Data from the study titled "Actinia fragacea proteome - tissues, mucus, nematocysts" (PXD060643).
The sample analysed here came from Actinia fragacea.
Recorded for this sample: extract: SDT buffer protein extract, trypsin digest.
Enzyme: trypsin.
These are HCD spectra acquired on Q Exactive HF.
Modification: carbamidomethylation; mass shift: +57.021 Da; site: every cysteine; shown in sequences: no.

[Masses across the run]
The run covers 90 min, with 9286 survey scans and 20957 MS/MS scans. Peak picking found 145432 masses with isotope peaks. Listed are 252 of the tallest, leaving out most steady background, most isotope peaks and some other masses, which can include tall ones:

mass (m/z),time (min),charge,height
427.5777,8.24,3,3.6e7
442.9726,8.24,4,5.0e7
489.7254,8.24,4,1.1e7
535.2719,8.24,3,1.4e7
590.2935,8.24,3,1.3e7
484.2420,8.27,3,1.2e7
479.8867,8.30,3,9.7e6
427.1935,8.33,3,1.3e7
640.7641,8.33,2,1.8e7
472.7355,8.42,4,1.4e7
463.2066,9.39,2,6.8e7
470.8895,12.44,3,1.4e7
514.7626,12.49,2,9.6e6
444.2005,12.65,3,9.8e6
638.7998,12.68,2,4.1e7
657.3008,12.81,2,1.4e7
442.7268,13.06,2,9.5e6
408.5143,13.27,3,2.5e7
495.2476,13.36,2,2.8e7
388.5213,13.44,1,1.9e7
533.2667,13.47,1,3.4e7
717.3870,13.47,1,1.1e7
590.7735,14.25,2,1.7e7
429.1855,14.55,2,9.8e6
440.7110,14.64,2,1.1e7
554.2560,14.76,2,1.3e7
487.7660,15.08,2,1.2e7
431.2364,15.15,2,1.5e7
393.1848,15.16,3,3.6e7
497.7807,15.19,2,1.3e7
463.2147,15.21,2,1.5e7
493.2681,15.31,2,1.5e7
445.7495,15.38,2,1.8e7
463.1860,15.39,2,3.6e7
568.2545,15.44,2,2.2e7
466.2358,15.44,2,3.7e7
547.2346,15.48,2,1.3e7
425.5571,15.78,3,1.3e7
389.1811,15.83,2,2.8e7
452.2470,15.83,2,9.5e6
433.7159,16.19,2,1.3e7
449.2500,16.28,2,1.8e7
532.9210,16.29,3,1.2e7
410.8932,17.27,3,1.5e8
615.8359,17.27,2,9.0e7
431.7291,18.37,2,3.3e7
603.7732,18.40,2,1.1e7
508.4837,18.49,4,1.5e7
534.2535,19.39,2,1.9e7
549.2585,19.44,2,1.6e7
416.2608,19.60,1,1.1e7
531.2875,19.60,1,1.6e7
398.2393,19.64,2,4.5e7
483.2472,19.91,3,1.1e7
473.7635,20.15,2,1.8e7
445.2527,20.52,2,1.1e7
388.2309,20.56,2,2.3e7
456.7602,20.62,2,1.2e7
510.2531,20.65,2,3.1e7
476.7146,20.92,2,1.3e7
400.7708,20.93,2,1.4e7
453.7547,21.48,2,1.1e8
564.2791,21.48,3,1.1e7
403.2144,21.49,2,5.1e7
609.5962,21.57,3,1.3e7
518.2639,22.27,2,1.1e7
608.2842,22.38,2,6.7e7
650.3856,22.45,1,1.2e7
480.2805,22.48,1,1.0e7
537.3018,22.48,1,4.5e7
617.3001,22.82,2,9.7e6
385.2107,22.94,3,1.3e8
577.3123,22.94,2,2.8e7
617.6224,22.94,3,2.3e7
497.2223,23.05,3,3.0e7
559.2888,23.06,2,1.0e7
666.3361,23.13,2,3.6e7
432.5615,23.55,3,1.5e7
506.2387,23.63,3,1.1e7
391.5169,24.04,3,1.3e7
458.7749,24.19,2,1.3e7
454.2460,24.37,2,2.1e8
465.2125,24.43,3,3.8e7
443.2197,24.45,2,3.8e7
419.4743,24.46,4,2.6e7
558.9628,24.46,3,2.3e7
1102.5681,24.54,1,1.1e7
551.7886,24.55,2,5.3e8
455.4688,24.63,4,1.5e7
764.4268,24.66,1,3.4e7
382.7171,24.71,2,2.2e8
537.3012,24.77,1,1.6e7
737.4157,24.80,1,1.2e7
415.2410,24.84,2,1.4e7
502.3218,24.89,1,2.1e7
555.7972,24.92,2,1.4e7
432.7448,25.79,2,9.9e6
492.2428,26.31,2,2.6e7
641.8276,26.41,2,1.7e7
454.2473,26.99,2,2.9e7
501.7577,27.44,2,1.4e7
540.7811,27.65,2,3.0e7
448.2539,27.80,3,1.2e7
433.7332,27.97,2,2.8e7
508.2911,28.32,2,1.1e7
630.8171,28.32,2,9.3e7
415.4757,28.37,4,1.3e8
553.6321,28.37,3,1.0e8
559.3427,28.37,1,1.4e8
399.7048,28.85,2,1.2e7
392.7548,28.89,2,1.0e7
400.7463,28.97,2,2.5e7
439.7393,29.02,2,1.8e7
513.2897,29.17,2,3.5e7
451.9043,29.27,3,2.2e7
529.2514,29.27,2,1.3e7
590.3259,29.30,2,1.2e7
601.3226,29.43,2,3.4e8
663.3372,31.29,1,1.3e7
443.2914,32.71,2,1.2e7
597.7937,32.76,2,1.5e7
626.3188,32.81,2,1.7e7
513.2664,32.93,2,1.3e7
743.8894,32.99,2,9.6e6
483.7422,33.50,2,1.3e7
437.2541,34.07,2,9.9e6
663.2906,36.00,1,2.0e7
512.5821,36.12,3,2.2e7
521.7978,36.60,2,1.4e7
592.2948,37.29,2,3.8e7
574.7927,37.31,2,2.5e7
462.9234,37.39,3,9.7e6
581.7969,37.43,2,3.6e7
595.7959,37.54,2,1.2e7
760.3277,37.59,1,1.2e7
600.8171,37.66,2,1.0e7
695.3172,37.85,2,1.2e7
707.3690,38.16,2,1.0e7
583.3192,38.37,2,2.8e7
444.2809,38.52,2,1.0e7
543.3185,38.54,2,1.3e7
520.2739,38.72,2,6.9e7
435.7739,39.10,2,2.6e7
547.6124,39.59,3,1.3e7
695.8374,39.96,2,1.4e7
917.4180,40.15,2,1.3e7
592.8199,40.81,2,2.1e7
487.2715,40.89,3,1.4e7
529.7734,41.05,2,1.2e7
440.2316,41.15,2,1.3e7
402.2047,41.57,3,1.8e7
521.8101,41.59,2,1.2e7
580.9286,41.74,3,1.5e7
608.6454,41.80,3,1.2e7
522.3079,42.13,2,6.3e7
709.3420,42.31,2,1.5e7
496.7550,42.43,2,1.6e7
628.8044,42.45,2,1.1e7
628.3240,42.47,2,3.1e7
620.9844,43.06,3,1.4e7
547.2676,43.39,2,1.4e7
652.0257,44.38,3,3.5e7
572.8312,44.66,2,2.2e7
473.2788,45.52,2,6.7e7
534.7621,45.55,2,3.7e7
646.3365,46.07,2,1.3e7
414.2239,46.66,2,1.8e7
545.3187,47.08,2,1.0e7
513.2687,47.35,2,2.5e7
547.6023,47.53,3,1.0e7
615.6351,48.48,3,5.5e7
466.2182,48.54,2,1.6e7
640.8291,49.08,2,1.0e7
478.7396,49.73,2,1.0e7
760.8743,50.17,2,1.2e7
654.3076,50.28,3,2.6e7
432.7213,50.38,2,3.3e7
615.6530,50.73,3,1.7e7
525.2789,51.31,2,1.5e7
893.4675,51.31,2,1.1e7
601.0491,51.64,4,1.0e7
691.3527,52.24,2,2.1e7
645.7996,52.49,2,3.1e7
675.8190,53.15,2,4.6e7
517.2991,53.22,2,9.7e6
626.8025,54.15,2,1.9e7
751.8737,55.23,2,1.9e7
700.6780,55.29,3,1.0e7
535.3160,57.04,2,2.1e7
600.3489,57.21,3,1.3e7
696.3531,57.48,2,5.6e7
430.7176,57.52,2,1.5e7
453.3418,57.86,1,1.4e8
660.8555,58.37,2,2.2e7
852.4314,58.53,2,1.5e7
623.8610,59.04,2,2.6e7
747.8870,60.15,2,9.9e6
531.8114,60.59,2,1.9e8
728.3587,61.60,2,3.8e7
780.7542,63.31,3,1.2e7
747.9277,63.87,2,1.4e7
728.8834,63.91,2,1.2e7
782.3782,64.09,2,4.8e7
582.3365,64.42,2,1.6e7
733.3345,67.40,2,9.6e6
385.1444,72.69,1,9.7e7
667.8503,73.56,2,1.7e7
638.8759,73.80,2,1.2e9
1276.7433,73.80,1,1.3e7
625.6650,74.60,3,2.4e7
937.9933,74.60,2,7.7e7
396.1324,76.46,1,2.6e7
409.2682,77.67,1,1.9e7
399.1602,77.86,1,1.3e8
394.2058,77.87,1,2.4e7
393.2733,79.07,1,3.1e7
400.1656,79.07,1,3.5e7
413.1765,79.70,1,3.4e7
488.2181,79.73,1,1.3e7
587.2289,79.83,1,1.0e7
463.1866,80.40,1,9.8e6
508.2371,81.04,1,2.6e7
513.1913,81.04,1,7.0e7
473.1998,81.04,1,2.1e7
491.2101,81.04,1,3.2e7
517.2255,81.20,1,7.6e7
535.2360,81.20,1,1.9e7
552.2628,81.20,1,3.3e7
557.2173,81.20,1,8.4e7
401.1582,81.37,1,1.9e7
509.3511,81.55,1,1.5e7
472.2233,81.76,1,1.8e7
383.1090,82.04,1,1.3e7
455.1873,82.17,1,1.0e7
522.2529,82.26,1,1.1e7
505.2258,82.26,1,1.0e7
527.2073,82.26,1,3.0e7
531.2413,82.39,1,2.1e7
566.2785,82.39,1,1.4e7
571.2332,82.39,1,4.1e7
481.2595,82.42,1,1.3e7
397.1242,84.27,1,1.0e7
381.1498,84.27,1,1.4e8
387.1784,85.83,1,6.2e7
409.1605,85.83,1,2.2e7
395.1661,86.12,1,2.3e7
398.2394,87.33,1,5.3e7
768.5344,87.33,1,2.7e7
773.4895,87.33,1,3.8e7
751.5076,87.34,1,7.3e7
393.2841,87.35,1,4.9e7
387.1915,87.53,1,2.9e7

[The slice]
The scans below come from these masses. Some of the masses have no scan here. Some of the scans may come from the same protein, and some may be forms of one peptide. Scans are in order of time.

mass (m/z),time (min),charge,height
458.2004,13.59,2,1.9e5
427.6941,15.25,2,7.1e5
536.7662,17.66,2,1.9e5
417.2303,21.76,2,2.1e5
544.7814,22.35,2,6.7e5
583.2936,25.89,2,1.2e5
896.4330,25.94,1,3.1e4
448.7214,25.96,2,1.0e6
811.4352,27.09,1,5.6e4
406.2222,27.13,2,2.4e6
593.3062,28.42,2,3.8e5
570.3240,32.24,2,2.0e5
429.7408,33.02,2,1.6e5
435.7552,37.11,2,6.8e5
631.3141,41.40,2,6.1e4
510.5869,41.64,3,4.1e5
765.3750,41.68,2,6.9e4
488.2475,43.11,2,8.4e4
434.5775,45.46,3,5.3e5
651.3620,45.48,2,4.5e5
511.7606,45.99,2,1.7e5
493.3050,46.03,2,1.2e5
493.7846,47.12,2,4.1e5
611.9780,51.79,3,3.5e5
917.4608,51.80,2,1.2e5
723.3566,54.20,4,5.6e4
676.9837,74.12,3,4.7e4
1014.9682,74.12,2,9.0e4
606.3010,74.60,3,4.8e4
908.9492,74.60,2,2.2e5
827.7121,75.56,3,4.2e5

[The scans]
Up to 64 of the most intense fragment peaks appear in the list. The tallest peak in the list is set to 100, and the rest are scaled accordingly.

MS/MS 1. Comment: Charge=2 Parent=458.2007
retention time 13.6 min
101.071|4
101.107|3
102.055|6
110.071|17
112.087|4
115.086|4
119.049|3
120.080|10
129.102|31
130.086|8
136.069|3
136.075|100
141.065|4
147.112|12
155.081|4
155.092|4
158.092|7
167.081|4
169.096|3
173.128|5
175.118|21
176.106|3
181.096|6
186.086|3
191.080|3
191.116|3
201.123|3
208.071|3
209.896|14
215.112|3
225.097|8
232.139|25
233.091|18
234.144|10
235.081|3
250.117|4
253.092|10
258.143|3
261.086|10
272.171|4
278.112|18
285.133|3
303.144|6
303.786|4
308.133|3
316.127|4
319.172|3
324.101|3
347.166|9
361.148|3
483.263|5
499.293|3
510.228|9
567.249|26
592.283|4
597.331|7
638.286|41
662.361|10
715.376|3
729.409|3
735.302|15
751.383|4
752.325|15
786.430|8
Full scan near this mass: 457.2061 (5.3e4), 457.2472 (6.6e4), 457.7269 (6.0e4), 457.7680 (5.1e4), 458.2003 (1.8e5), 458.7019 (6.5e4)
Ions assigned:
y1 +R: 175.12
y2 +G: 232.14
y3 +D: 347.17
y4 +Y: 510.23
y5 +G: 567.25
y6 +A: 638.29
y7 +N: 752.33
b2 +YN: 278.11
y1-NH3: 158.09
y2-NH3: 215.11
y7-NH3: 735.30
b2-NH3: 261.09
a2: 250.12
internal NA: 186.09
immonium R-NH3: 112.09
immonium Y: 136.08
Candidate: YNAGYDGR (prob. 99%)
Protein: Uncharacterized protein LOC116308191 (LOC116308191, A0A6P8J374, Actinia tenebrosa)

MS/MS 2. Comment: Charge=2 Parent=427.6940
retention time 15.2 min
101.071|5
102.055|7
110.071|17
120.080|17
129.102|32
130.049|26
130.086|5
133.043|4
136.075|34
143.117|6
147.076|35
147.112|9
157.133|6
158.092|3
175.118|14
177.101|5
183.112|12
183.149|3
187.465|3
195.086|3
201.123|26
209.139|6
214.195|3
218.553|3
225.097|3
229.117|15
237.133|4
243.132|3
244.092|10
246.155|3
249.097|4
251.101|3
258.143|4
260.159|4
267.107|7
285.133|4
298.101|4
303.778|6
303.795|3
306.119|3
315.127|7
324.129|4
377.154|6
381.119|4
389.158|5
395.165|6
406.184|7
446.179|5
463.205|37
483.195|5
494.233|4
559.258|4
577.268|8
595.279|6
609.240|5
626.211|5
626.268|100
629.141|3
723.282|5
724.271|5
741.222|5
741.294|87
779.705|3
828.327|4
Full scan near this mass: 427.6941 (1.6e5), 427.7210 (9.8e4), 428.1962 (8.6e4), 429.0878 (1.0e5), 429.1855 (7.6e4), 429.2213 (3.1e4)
Ions assigned:
y1 +R: 175.12
y2 +A: 246.16
y3 +C: 406.18
y4 +G: 463.21
y5 +Y: 626.27
y6 +D: 741.29
b2 +ID: 229.12
y1-NH3: 158.09
y3-NH3: 389.16
y4-NH3: 446.18
y6-H2O: 723.28
y6-NH3: 724.27
a2: 201.12
internal YGC: 381.12
immonium C(cam): 133.04
immonium Y: 136.08
Candidate: IDYGCAR (prob. 99%)
Protein: Death-associated protein kinase 3-like (LOC116288077, A0A6P8H5A6, Actinia tenebrosa)

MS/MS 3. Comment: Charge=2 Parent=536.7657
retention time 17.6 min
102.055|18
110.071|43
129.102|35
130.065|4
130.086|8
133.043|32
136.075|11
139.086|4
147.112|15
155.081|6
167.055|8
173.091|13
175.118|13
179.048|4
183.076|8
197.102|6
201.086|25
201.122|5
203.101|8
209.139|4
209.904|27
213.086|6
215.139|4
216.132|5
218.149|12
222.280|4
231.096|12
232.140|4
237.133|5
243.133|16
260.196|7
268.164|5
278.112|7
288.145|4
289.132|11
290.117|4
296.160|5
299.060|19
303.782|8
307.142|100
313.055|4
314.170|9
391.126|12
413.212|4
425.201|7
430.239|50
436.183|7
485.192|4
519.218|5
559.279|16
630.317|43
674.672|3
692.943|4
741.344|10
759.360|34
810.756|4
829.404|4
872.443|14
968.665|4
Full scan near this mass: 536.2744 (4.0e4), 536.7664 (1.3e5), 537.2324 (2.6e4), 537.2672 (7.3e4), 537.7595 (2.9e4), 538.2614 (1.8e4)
Ions assigned:
y1 +R: 175.12
y2 +G: 232.14
y4 +PT: 430.24
y5 +E: 559.28
y6 +A: 630.32
y7 +E: 759.36
y8 +L: 872.44
b2 +EA: 201.09
b3 +L: 314.17
y4-NH3: 413.21
y7-H2O: 741.34
b2-H2O: 183.08
b3-H2O: 296.16
b4-H2O: 425.20
a1: 102.06
a2: 173.09
Candidate: EALEAEPTGR (prob. 99%)
Protein: Microtubule-associated protein 1B-like (LOC116297751, A0A6P8IAZ9, Actinia tenebrosa)

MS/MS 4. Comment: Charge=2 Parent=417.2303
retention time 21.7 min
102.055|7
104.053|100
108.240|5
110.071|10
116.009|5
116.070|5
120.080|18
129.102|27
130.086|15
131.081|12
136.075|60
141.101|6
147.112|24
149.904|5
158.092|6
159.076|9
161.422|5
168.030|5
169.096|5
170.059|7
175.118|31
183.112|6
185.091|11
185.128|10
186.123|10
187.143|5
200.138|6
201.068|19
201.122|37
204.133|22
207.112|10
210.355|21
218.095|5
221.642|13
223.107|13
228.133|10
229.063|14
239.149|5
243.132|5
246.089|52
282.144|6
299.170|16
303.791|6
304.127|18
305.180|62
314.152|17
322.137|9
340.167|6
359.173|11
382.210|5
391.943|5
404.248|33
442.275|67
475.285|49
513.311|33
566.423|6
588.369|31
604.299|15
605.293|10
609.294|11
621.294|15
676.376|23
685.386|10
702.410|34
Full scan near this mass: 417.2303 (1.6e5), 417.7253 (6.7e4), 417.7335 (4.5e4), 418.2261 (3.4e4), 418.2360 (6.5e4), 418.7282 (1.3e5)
Ions assigned:
y1 +K: 147.11
y2 +G: 204.13
y3 +T: 305.18
y4 +V: 404.25
y5 +A: 475.29
y6 +I: 588.37
y7 +N: 702.41
b2 +MN: 246.09
b3 +I: 359.17
y1-H2O: 129.10
y1-NH3: 130.09
y2-H2O: 186.12
y7-NH3: 685.39
b2-NH3: 229.06
a2: 218.10
internal TG-CO: 131.08
internal TG: 159.08
internal VT-H2O: 183.11
internal IA: 185.13
internal NI-CO: 200.14
internal VT: 201.12
internal NI: 228.13
internal NIA: 299.17
immonium M: 104.05
Candidate: MNIAVTGK (prob. 99%)
Protein: Microtubule-associated protein 1B-like (LOC116297751, A0A6P8IAZ9, Actinia tenebrosa)

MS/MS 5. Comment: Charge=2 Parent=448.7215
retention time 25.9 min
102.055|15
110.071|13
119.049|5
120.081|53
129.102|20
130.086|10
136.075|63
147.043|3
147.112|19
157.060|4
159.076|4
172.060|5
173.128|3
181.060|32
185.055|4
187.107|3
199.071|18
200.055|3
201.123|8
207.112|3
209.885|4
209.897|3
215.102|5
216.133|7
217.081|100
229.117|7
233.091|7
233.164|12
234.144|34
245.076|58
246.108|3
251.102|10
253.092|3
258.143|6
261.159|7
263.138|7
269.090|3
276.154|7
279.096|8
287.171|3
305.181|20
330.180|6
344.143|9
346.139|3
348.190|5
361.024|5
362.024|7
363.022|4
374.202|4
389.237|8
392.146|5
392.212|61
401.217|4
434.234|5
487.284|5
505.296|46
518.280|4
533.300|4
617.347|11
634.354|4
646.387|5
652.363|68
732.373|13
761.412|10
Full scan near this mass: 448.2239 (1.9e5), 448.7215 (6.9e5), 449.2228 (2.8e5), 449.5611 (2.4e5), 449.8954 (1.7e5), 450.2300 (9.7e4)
Ions assigned:
y1 +K: 147.11
y2 +S: 234.14
y3 +A: 305.18
y4 +S: 392.21
y5 +L: 505.30
y6 +F: 652.36
b2 +DE: 245.08
b3 +F: 392.15
y1-H2O: 129.10
y1-NH3: 130.09
y2-H2O: 216.13
y3-H2O: 287.17
y4-H2O: 374.20
y5-H2O: 487.28
y6-H2O: 634.35
a2: 217.08
internal SA: 159.08
internal LS-CO: 173.13
internal LS: 201.12
internal FL-CO: 233.16
internal SAS: 246.11
internal FL: 261.16
internal FLS-H2O: 330.18
internal FLS: 348.19
immonium E: 102.06
immonium F: 120.08
Candidate: DEFLSASK (prob. 99%)
Protein: Nucleobindin-2-like (LOC116300255, A0A6P8IEY0, Actinia tenebrosa)

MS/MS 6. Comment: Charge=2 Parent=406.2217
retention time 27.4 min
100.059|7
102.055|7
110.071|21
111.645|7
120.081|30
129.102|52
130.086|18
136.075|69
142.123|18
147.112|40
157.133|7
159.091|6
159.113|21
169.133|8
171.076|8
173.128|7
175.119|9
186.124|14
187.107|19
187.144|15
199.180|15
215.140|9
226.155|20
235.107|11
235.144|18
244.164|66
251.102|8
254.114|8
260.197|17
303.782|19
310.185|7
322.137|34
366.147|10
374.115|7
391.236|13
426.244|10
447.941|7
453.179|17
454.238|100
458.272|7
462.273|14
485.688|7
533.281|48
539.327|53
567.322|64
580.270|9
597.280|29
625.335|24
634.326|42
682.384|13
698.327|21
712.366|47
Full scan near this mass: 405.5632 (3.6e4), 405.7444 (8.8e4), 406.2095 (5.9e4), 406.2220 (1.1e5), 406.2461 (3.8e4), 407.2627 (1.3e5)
Ions assigned:
y1 +K: 147.11
y2 +I: 260.20
y3 +M: 391.24
y4 +A: 462.27
y5 +Y: 625.34
y6 +S: 712.37
b2 +VS: 187.11
y1-H2O: 129.10
y1-NH3: 130.09
a2: 159.11
internal SYA: 322.14
internal YAM: 366.15
internal SYAM: 453.18
immonium Y: 136.08
Candidate: VSYAMIK (prob. 99%)
Protein: Uncharacterized protein LOC116297774 (LOC116297774, A0A6P8I9T8, Actinia tenebrosa)

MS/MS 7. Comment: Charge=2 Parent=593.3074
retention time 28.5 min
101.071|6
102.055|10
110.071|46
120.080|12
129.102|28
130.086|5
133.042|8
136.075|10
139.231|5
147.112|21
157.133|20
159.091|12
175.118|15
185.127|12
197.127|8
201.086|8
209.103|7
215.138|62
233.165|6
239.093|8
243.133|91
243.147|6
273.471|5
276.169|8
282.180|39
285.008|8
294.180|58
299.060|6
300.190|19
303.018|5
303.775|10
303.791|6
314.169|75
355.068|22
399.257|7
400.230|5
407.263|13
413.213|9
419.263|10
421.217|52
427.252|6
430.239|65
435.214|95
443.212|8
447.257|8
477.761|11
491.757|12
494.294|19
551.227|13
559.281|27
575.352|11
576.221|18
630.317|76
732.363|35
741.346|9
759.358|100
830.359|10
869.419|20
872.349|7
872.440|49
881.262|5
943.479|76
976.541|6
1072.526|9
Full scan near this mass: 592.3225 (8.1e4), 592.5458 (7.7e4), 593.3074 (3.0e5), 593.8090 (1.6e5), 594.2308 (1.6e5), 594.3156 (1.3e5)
Relative to scan 3, this peptide measures about 113.08 Da heavier. Recurring here: scan 3's y1, y4, y5, y6, y7 and y8. Shifted by that mass: scan 3's b2 to 314.17 (b3 here), b3 to 427.25 (b4 here).
Ions assigned:
y1 +R: 175.12
y4 +PTG: 430.24
y5 +E: 559.28
y6 +A: 630.32
y7 +E: 759.36
y8 +L: 872.44
y9 +A: 943.48
y10 +E: 1072.53
b2 +LE: 243.13
b3 +A: 314.17
b4 +L: 427.25
y4-NH3: 413.21
y7-H2O: 741.35
a2: 215.14
a4: 399.26
internal AL-CO: 157.13
internal AL: 185.13
internal EA: 201.09
internal EALE: 443.21
immonium E: 102.06
Candidate: LEALEAEPTGR (prob. 99%)
Protein: Microtubule-associated protein 1B-like (LOC116297751, A0A6P8IAZ9, Actinia tenebrosa)

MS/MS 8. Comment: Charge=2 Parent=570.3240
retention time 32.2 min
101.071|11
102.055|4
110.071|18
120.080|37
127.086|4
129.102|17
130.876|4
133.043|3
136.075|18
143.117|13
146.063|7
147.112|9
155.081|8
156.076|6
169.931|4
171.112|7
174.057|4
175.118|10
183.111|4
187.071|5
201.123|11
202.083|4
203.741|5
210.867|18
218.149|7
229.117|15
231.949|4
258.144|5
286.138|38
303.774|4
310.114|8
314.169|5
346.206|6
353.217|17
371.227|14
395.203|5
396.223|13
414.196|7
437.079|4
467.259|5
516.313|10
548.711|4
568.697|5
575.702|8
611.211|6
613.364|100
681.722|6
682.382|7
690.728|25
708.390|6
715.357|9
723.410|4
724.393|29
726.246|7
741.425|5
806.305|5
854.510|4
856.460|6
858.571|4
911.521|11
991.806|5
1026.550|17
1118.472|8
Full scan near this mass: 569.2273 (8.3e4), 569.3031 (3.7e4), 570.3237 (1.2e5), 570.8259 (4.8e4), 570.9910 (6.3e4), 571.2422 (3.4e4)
Ions assigned:
y1 +K: 147.11
y2 +A: 218.15
y3 +Q: 346.21
y5 +GL: 516.31
y6 +P: 613.36
y7 +Q: 741.43
y8 +L: 854.51
y9 +G: 911.52
y10 +D: 1026.55
b2 +ID: 229.12
b3 +G: 286.14
y1-H2O: 129.10
y7-NH3: 724.39
a2: 201.12
a3: 258.14
internal GLQP: 396.22
internal DGLQ: 414.20
internal PGLQA: 467.26
immonium Q: 101.07
Candidate: IDGLQPGLQAK (prob. 99%)
Protein: Microtubule-associated protein 1B-like (LOC116297751, A0A6P8IAZ9, Actinia tenebrosa)

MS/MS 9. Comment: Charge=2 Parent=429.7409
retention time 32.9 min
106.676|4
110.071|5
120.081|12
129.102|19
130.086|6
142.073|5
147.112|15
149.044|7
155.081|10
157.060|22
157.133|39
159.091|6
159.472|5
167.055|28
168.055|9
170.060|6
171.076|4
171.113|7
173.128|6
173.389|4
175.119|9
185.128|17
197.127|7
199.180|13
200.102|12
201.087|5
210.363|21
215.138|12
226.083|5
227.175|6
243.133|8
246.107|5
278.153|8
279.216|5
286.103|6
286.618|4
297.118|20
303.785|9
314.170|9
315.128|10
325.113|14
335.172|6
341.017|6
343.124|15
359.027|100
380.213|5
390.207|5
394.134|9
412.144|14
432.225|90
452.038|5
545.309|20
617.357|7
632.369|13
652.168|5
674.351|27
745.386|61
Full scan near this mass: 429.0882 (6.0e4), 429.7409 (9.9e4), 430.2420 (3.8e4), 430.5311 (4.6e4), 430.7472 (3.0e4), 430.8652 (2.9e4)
Ions assigned:
y1 +K: 147.11
y2 +M: 278.15
y3 +G: 335.17
y4 +P: 432.23
y5 +L: 545.31
y6 +E: 674.35
y7 +A: 745.39
b2 +IA: 185.13
b3 +E: 314.17
y1-H2O: 129.10
y1-NH3: 130.09
a2: 157.13
Candidate: IAELPGMK (prob. 99%)
Protein: glutathione transferase (LOC116306842, A0A6P8IZ88, Actinia tenebrosa)

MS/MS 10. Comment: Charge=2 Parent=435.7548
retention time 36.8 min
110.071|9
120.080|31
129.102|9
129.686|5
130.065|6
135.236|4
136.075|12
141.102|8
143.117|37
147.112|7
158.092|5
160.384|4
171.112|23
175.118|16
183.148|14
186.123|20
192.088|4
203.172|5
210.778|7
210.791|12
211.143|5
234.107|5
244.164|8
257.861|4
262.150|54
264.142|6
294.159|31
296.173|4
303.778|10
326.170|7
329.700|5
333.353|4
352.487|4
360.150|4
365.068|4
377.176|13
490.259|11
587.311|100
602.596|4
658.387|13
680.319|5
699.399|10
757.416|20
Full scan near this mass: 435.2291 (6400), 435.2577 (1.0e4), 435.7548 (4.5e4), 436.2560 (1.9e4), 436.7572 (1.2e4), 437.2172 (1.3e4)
Ions assigned:
y1 +R: 175.12
y2 +S: 262.15
y3 +D: 377.18
y4 +L: 490.26
y5 +P: 587.31
y5^2+: 294.16
y7 +GI: 757.42
b2 +IG: 171.11
y1-NH3: 158.09
y3-NH3: 360.15
a2: 143.12
internal IP-CO: 183.15
internal IP: 211.14
internal PLD: 326.17
Candidate: IGIPLDSR (prob. 99%)
Protein: Dihydrolipoyl dehydrogenase (LOC116287806, A0A6P8H1U8, Actinia tenebrosa)

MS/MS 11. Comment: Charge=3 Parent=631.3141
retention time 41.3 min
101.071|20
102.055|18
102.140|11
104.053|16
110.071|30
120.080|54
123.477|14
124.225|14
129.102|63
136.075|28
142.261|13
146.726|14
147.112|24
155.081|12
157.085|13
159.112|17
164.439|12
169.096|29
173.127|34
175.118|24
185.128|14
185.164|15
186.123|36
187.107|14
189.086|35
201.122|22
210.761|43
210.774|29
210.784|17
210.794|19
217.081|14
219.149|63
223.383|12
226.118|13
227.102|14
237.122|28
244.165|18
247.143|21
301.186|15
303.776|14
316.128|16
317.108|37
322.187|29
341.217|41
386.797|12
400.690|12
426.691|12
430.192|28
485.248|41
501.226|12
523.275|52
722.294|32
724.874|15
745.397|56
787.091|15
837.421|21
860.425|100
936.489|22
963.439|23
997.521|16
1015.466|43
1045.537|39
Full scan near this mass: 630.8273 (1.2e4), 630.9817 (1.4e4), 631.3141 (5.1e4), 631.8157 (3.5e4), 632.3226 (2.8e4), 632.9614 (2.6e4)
Ions assigned: none made
Candidate: none found

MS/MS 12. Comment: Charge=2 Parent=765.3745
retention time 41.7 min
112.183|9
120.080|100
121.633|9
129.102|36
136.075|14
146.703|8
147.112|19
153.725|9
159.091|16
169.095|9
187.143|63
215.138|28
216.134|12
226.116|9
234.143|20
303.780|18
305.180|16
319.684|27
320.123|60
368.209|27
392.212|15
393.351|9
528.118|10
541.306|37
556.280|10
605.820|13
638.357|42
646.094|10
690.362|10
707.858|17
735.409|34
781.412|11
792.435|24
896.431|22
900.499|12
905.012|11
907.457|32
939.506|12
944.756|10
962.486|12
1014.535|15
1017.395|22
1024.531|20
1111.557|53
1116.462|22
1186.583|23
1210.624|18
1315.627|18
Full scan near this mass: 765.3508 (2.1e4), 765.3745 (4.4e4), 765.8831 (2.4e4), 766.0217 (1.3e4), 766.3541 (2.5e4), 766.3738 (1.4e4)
Relative to scan 5, the neutral mass is about 633.31 Da heavier. The peaks in common include scan 5's y1, y2, y3 and y4.
Ions assigned:
y1 +K: 147.11
y2 +S: 234.14
y3 +A: 305.18
y4 +S: 392.21
y7 +EFL: 781.41
y8 +D: 896.43
y9 +K: 1024.53
y10 +S: 1111.56
y10^2+: 556.28
y11 +V: 1210.62
y11^2+: 605.82
y13^2+ +GF: 707.86
b3 +DGF: 320.12
y1-H2O: 129.10
y2-H2O: 216.13
immonium F: 120.08
Candidate: DGFVSKDEFLSASK (prob. 99%)
Protein: Nucleobindin-2-like (LOC116300255, A0A6P8IEY0, Actinia tenebrosa)

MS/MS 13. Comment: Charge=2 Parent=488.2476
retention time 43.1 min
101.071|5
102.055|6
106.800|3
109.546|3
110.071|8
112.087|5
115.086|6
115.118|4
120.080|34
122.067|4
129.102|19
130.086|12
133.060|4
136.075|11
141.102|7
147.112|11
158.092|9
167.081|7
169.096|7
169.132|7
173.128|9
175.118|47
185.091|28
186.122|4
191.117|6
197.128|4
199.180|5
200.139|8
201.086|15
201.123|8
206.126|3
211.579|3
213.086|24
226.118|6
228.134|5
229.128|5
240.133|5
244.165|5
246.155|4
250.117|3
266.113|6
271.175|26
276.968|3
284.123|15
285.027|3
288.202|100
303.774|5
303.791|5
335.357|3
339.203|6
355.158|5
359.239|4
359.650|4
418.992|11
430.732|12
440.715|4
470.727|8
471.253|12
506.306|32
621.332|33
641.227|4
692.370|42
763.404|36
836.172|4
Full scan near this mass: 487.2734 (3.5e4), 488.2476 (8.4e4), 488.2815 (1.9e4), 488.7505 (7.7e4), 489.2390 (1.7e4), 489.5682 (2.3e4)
Ions assigned:
y1 +R: 175.12
y2 +A: 246.16
y3 +L: 359.24
y4 +F: 506.31
y5 +D: 621.33
y6 +A: 692.37
y7 +A: 763.40
y8^2+ +P: 430.73
b2 +DP: 213.09
b3 +A: 284.12
b4 +A: 355.16
y1-NH3: 158.09
y2-NH3: 229.13
b3-H2O: 266.11
a2: 185.09
internal PA-CO: 141.10
internal PA: 169.10
internal PAA: 240.13
immonium R-NH3: 112.09
immonium F: 120.08
Candidate: DPAADFLAR (prob. 99%)
Protein: Clathrin light chain (LOC116291956, A0A6P8HQW3, Actinia tenebrosa)

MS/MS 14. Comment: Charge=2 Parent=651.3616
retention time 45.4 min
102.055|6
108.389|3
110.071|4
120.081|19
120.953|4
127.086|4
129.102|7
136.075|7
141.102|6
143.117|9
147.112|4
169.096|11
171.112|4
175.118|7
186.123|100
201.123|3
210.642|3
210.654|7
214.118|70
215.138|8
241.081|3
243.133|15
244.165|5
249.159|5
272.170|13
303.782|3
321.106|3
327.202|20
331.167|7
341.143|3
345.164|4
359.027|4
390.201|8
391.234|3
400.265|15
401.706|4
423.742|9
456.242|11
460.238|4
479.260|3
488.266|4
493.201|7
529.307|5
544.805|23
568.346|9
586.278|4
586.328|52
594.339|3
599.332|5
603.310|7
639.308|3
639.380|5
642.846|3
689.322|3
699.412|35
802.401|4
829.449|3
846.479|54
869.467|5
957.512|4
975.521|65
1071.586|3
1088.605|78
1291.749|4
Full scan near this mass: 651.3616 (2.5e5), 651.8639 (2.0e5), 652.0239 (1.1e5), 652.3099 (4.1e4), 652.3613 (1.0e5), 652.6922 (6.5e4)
Ions assigned:
y1 +R: 175.12
y2 +P: 272.17
y3 +K: 400.27
y4 +E: 529.31
y5 +G: 586.33
y6 +L: 699.41
y7 +F: 846.48
y7^2+: 423.74
y8 +E: 975.52
y8^2+: 488.27
y9 +L: 1088.61
y9^2+: 544.81
y10^2+ +V: 594.34
b2 +NV: 214.12
b3 +L: 327.20
b4 +E: 456.24
b5 +F: 603.31
y7-NH3: 829.45
y8-H2O: 957.51
y8-H2O^2+: 479.26
y9-NH3: 1071.59
b5-NH3: 586.28
a2: 186.12
p-NH3^2+: 642.85
internal LE-CO: 215.14
internal LE: 243.13
internal LEF: 390.20
immonium E: 102.06
immonium F: 120.08
Candidate: NVLEFLGEKPR (prob. 99%)
Protein: Death-associated protein kinase 3-like (LOC116288077, A0A6P8H5A6, Actinia tenebrosa)
Further peaks fit a co-eluting peptide: VAPEEHPVLLTEAPLNPK (3+, m/z 652.03): y1 147.11, b2 171.11, y2 244.17, y5 568.35, y6 639.38, y8 869.47, y12 1291.75

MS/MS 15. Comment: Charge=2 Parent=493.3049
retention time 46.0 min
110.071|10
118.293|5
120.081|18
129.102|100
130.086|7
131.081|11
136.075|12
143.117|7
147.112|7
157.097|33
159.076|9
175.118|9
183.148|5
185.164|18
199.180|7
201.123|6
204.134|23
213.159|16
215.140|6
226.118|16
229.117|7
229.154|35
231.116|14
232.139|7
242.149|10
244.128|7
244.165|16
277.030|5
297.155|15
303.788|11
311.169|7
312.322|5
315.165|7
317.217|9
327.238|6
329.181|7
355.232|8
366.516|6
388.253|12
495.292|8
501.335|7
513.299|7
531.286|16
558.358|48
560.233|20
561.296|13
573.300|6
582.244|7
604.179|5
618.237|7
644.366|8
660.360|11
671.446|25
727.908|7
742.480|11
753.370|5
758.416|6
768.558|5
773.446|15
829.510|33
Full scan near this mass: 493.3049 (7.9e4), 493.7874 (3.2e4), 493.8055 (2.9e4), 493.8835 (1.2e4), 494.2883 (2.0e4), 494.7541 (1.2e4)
Ions assigned:
y1 +K: 147.11
y2 +G: 204.13
y3 +L: 317.22
y4 +A: 388.25
y5 +L: 501.34
y6 +G: 558.36
y7 +I: 671.45
y8 +A: 742.48
y9 +S: 829.51
b2 +GV: 157.10
b3 +S: 244.13
b4 +A: 315.17
y1-NH3: 130.09
b3-H2O: 226.12
b4-H2O: 297.16
a2: 129.10
internal SA-CO: 131.08
internal SA: 159.08
internal AIG: 242.15
internal SAIG: 329.18
internal AIGL: 355.23
Candidate: GVSAIGLALGK (prob. 99%)
Protein: Telomere length and silencing protein 1 homolog (LOC116293798, A0A6P8HL62, Actinia tenebrosa)

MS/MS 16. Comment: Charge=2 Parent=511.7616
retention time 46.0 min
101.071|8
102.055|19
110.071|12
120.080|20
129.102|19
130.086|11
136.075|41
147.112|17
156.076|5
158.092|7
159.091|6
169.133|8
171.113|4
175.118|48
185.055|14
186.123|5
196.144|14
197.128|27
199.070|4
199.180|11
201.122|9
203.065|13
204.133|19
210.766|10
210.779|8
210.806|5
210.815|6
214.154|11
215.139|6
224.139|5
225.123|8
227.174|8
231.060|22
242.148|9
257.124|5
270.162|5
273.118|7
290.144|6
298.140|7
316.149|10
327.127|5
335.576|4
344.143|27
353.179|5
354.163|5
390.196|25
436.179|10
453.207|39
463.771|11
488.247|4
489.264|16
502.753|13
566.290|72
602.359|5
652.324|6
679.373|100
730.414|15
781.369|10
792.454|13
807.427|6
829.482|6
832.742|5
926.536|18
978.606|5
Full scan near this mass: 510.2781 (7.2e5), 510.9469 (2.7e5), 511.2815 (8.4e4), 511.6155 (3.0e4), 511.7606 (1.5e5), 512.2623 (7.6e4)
Ions assigned:
y1 +R: 175.12
y2 +D: 290.14
y3 +Y: 453.21
y4 +L: 566.29
y5 +L: 679.37
y6 +I: 792.45
b2 +DD: 231.06
b3 +I: 344.14
y1-NH3: 158.09
y2-NH3: 273.12
y3-NH3: 436.18
a2: 203.07
a3: 316.15
p-H2O^2+: 502.75
internal IL-CO: 199.18
internal IL: 227.17
immonium Y: 136.08
Candidate: DDILLYDR (prob. 99%)
Protein: Selenoprotein P-like (LOC116301265, A0A6P8IHY5, Actinia tenebrosa)

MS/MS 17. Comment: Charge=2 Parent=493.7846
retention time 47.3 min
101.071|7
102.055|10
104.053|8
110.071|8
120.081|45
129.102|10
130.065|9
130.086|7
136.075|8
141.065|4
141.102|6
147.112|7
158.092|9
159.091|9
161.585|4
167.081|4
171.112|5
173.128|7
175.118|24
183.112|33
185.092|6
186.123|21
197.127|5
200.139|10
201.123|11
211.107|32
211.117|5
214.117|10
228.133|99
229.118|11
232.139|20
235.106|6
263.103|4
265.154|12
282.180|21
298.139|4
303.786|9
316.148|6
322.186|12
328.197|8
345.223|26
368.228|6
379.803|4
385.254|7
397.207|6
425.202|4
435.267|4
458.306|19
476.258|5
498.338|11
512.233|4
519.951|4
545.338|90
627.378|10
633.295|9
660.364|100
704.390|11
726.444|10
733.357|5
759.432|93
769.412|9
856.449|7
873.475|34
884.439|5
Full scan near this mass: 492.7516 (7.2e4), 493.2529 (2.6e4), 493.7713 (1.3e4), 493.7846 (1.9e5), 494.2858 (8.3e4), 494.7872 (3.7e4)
Ions assigned:
y1 +R: 175.12
y2 +G: 232.14
y3 +I: 345.22
y4 +I: 458.31
y5 +S: 545.34
y6 +D: 660.36
y7 +V: 759.43
y8 +N: 873.48
b2 +LN: 228.13
y1-NH3: 158.09
y3-NH3: 328.20
y8-NH3: 856.45
b2-NH3: 211.11
b4-NH3: 425.20
b5-NH3: 512.23
a2: 200.14
internal IG: 171.11
internal SI-CO: 173.13
internal SI-H2O: 183.11
internal NV-CO: 186.12
internal SI: 201.12
internal NV: 214.12
internal DSI-H2O: 298.14
internal DSI: 316.15
Candidate: LNVDSIIGR (prob. 99%)
Protein: Serine/threonine-protein phosphatase (LOC116287876, A0A6P8HCM8, Actinia tenebrosa)

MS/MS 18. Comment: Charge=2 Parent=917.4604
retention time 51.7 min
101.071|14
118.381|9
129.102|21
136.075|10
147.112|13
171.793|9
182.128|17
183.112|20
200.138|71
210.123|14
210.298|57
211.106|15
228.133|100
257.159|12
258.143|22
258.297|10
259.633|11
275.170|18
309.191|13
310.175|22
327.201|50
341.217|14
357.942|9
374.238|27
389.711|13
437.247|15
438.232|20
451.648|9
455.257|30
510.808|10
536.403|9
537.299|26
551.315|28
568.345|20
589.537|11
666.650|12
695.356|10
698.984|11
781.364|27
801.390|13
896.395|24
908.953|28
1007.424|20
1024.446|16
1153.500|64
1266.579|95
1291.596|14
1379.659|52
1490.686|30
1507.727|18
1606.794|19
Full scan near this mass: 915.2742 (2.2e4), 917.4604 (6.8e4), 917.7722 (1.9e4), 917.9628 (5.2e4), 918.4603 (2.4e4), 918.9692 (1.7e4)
Ions assigned:
y1 +K: 147.11
y2 +Q: 275.17
y3 +V: 374.24
y4 +Y: 537.30
y6 +ED: 781.36
y7 +D: 896.40
y8 +Q: 1024.45
y9 +E: 1153.50
y10 +L: 1266.58
y11 +I: 1379.66
y12 +Q: 1507.73
y13 +V: 1606.79
b2 +QV: 228.13
b3 +V: 327.20
b4 +Q: 455.26
b5 +I: 568.35
y1-H2O: 129.10
y2-H2O: 257.16
y2-NH3: 258.14
y8-NH3: 1007.42
y12-NH3: 1490.69
b2-H2O: 210.12
b2-NH3: 211.11
b3-H2O: 309.19
b3-NH3: 310.18
b4-H2O: 437.25
b4-NH3: 438.23
b5-NH3: 551.32
a1: 101.07
a2: 200.14
p-NH3^2+: 908.95
internal VQI: 341.22
immonium Y: 136.08
Candidate: QVVQILEQDEDYVQK (prob. 99%)
Protein: Nucleobindin-2-like (LOC116300255, A0A6P8IEY0, Actinia tenebrosa)

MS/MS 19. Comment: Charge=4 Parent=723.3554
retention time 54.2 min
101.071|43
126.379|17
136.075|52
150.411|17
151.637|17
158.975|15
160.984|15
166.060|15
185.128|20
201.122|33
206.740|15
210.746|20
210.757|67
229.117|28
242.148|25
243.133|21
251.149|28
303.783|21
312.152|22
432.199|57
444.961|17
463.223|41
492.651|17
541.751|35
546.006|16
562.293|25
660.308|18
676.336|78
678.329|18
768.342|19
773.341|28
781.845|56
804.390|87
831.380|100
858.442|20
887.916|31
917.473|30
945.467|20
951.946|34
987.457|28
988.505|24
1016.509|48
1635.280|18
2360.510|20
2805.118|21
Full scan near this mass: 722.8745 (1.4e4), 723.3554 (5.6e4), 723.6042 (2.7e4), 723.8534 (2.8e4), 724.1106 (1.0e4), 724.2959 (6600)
Ions assigned:
y4: 463.22
y5 +V: 562.29
y6 +N: 676.34
y7 +Q: 804.39
y8 +L: 917.47
y9 +A: 988.51
b2 +IH: 251.15
b13^2+: 781.85
b14^2+ +V: 831.38
b15^2+ +I: 887.92
b16^2+ +Q: 951.95
b17^2+ +A: 987.46
b13-NH3^2+: 773.34
internal AL: 185.13
internal IQ: 242.15
internal EL: 243.13
immonium Q: 101.07
Candidate: IHELEMDQNEHSVVIQALQNVNSSR (prob. 90%)
Protein: Prefoldin subunit 2-like (LOC116291825, A0A6P8HEP8, Actinia tenebrosa)

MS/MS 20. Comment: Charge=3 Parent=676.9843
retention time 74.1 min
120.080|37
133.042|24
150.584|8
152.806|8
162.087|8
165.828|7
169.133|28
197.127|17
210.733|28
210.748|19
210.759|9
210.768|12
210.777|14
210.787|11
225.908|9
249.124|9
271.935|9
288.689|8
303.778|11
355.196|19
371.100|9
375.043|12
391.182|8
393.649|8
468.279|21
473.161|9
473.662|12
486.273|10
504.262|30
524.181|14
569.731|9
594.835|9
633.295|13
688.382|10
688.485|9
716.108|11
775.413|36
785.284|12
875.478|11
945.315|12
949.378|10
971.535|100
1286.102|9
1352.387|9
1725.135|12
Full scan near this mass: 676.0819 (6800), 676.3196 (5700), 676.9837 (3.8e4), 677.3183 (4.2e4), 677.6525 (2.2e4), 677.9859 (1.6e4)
Ions assigned:
y3 +DEK: 391.18
y4 +L: 504.26
y6 +AI: 688.38
y7 +S: 775.41
y9 +PV: 971.54
y9^2+: 486.27
b2 +FT: 249.12
b4 +DC: 524.18
b6 +FN: 785.28
b7 +C: 945.32
internal PVSA: 355.20
internal PVSAI: 468.28
immonium F: 120.08
immonium C(cam): 133.04
Candidate: FTDCFNCLPVSAILDEK (prob. 99%)
Protein: Serine/threonine-protein phosphatase (LOC116287876, A0A6P8HCM8, Actinia tenebrosa)

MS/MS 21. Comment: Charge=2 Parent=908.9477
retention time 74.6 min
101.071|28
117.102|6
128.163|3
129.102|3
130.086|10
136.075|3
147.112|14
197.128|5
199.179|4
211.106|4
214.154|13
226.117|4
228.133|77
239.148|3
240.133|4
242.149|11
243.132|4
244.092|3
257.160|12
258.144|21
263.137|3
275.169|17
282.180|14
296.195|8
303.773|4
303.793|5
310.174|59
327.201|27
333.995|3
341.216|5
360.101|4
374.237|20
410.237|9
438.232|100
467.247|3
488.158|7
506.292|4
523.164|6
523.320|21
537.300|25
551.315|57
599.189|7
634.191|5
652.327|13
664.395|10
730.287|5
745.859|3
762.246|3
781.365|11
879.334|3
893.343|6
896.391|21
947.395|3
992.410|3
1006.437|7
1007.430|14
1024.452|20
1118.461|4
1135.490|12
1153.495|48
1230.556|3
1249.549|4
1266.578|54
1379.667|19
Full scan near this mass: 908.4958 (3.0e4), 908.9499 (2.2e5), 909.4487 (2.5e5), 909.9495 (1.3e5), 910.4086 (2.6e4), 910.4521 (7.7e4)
Relative to scan 18, this peptide measures about 17.03 Da lighter. The peaks in common include that scan's y3, y4, y6, y7, y8, y9, y10 and y11. Shifted by that mass: scan 18's b2 to 211.11, b3 to 310.17, b4 to 438.23, b5 to 551.32.
Ions assigned:
y1 +K: 147.11
y2 +Q: 275.17
y3 +V: 374.24
y4 +Y: 537.30
y5 +D: 652.33
y6 +E: 781.37
y7 +D: 896.39
y8 +Q: 1024.45
y9 +E: 1153.50
y10 +L: 1266.58
y11 +I: 1379.67
b2 +[-17.0265]-QV: 211.11
b3 +V: 310.17
b4 +Q: 438.23
b5 +I: 551.32
b6 +L: 664.40
y1-H2O: 129.10
y1-NH3: 130.09
y2-H2O: 257.16
y2-NH3: 258.14
y8-H2O: 1006.44
y8-NH3: 1007.43
y9-H2O: 1135.49
y10-NH3: 1249.55
a3: 282.18
a4: 410.24
a5: 523.32
internal QI-CO: 214.15
internal VQ: 228.13
internal QI: 242.15
internal LE: 243.13
internal QD: 244.09
internal YV: 263.14
internal VVQ: 327.20
internal VQI: 341.22
internal DED: 360.10
internal QDED: 488.16
internal DEDY: 523.16
immonium Q: 101.07
immonium Y: 136.08
Candidate: [-17.0265]-QVVQILEQDEDYVQK (prob. 99%)
Protein: Nucleobindin-2-like (LOC116300255, A0A6P8IEY0, Actinia tenebrosa)

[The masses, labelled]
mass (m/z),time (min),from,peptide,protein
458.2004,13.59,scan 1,YNAGYDGR,Uncharacterized protein LOC116308191 (A0A6P8J374)
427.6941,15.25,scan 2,IDYGCAR,Death-associated protein kinase 3-like (A0A6P8H5A6)
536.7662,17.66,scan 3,EALEAEPTGR,Microtubule-associated protein 1B-like (A0A6P8IAZ9)
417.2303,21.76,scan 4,MNIAVTGK,Microtubule-associated protein 1B-like (A0A6P8IAZ9)
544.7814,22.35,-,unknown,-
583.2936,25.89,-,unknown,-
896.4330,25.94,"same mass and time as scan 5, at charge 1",DEFLSASK,Nucleobindin-2-like (A0A6P8IEY0)
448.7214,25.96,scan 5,DEFLSASK,Nucleobindin-2-like (A0A6P8IEY0)
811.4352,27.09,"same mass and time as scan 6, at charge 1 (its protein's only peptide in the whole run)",VSYAMIK,Uncharacterized protein LOC116297774 (A0A6P8I9T8) (rests on one peptide)
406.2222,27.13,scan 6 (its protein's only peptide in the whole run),VSYAMIK,Uncharacterized protein LOC116297774 (A0A6P8I9T8) (rests on one peptide)
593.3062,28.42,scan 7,LEALEAEPTGR,Microtubule-associated protein 1B-like (A0A6P8IAZ9)
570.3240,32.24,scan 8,IDGLQPGLQAK,Microtubule-associated protein 1B-like (A0A6P8IAZ9)
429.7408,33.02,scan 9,IAELPGMK,glutathione transferase (A0A6P8IZ88)
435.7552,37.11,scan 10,IGIPLDSR,Dihydrolipoyl dehydrogenase (A0A6P8H1U8)
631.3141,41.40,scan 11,unknown,-
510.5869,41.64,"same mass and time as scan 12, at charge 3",DGFVSKDEFLSASK,Nucleobindin-2-like (A0A6P8IEY0)
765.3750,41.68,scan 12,DGFVSKDEFLSASK,Nucleobindin-2-like (A0A6P8IEY0)
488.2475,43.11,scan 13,DPAADFLAR,Clathrin light chain (A0A6P8HQW3)
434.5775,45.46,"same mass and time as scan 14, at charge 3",NVLEFLGEKPR,Death-associated protein kinase 3-like (A0A6P8H5A6)
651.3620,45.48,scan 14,NVLEFLGEKPR,Death-associated protein kinase 3-like (A0A6P8H5A6)
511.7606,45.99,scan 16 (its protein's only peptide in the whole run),DDILLYDR,Selenoprotein P-like (A0A6P8IHY5) (rests on one peptide)
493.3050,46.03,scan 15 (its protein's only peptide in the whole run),GVSAIGLALGK,Telomere length and silencing protein 1 homolog (A0A6P8HL62) (rests on one peptide)
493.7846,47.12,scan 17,LNVDSIIGR,Serine/threonine-protein phosphatase (A0A6P8HCM8)
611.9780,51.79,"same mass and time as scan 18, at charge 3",QVVQILEQDEDYVQK,Nucleobindin-2-like (A0A6P8IEY0)
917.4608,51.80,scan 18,QVVQILEQDEDYVQK,Nucleobindin-2-like (A0A6P8IEY0)
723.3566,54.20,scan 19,IHELEMDQNEHSVVIQALQNVNSSR,Prefoldin subunit 2-like (A0A6P8HEP8)
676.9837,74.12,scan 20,FTDCFNCLPVSAILDEK,Serine/threonine-protein phosphatase (A0A6P8HCM8)
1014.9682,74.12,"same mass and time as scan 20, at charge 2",FTDCFNCLPVSAILDEK,Serine/threonine-protein phosphatase (A0A6P8HCM8)
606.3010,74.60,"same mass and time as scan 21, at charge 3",[-17.0265]-QVVQILEQDEDYVQK,Nucleobindin-2-like (A0A6P8IEY0)
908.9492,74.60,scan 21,[-17.0265]-QVVQILEQDEDYVQK,Nucleobindin-2-like (A0A6P8IEY0)
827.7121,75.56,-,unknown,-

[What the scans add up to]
- Scans 2 and 14: 2 peptides of Death-associated protein kinase 3-like (LOC116288077, A0A6P8H5A6, Actinia tenebrosa). These scans cover residues 105-115 and 161-167 of its 333 residues.
- Scans 3, 4, 7 and 8: 4 peptides of Microtubule-associated protein 1B-like (LOC116297751, A0A6P8IAZ9, Actinia tenebrosa). These scans cover residues 36-46, 383-393 and 410-417 of its 908 residues.
- Scans 5, 12, 18 and 21: 3 peptides of Nucleobindin-2-like (LOC116300255, A0A6P8IEY0, Actinia tenebrosa). These scans cover residues 48-62 and 295-308 of its 373 residues.
- Scans 17 and 20: 2 peptides of Serine/threonine-protein phosphatase (LOC116287876, A0A6P8HCM8, Actinia tenebrosa). These scans cover residues 7-15 and 152-168 of its 328 residues.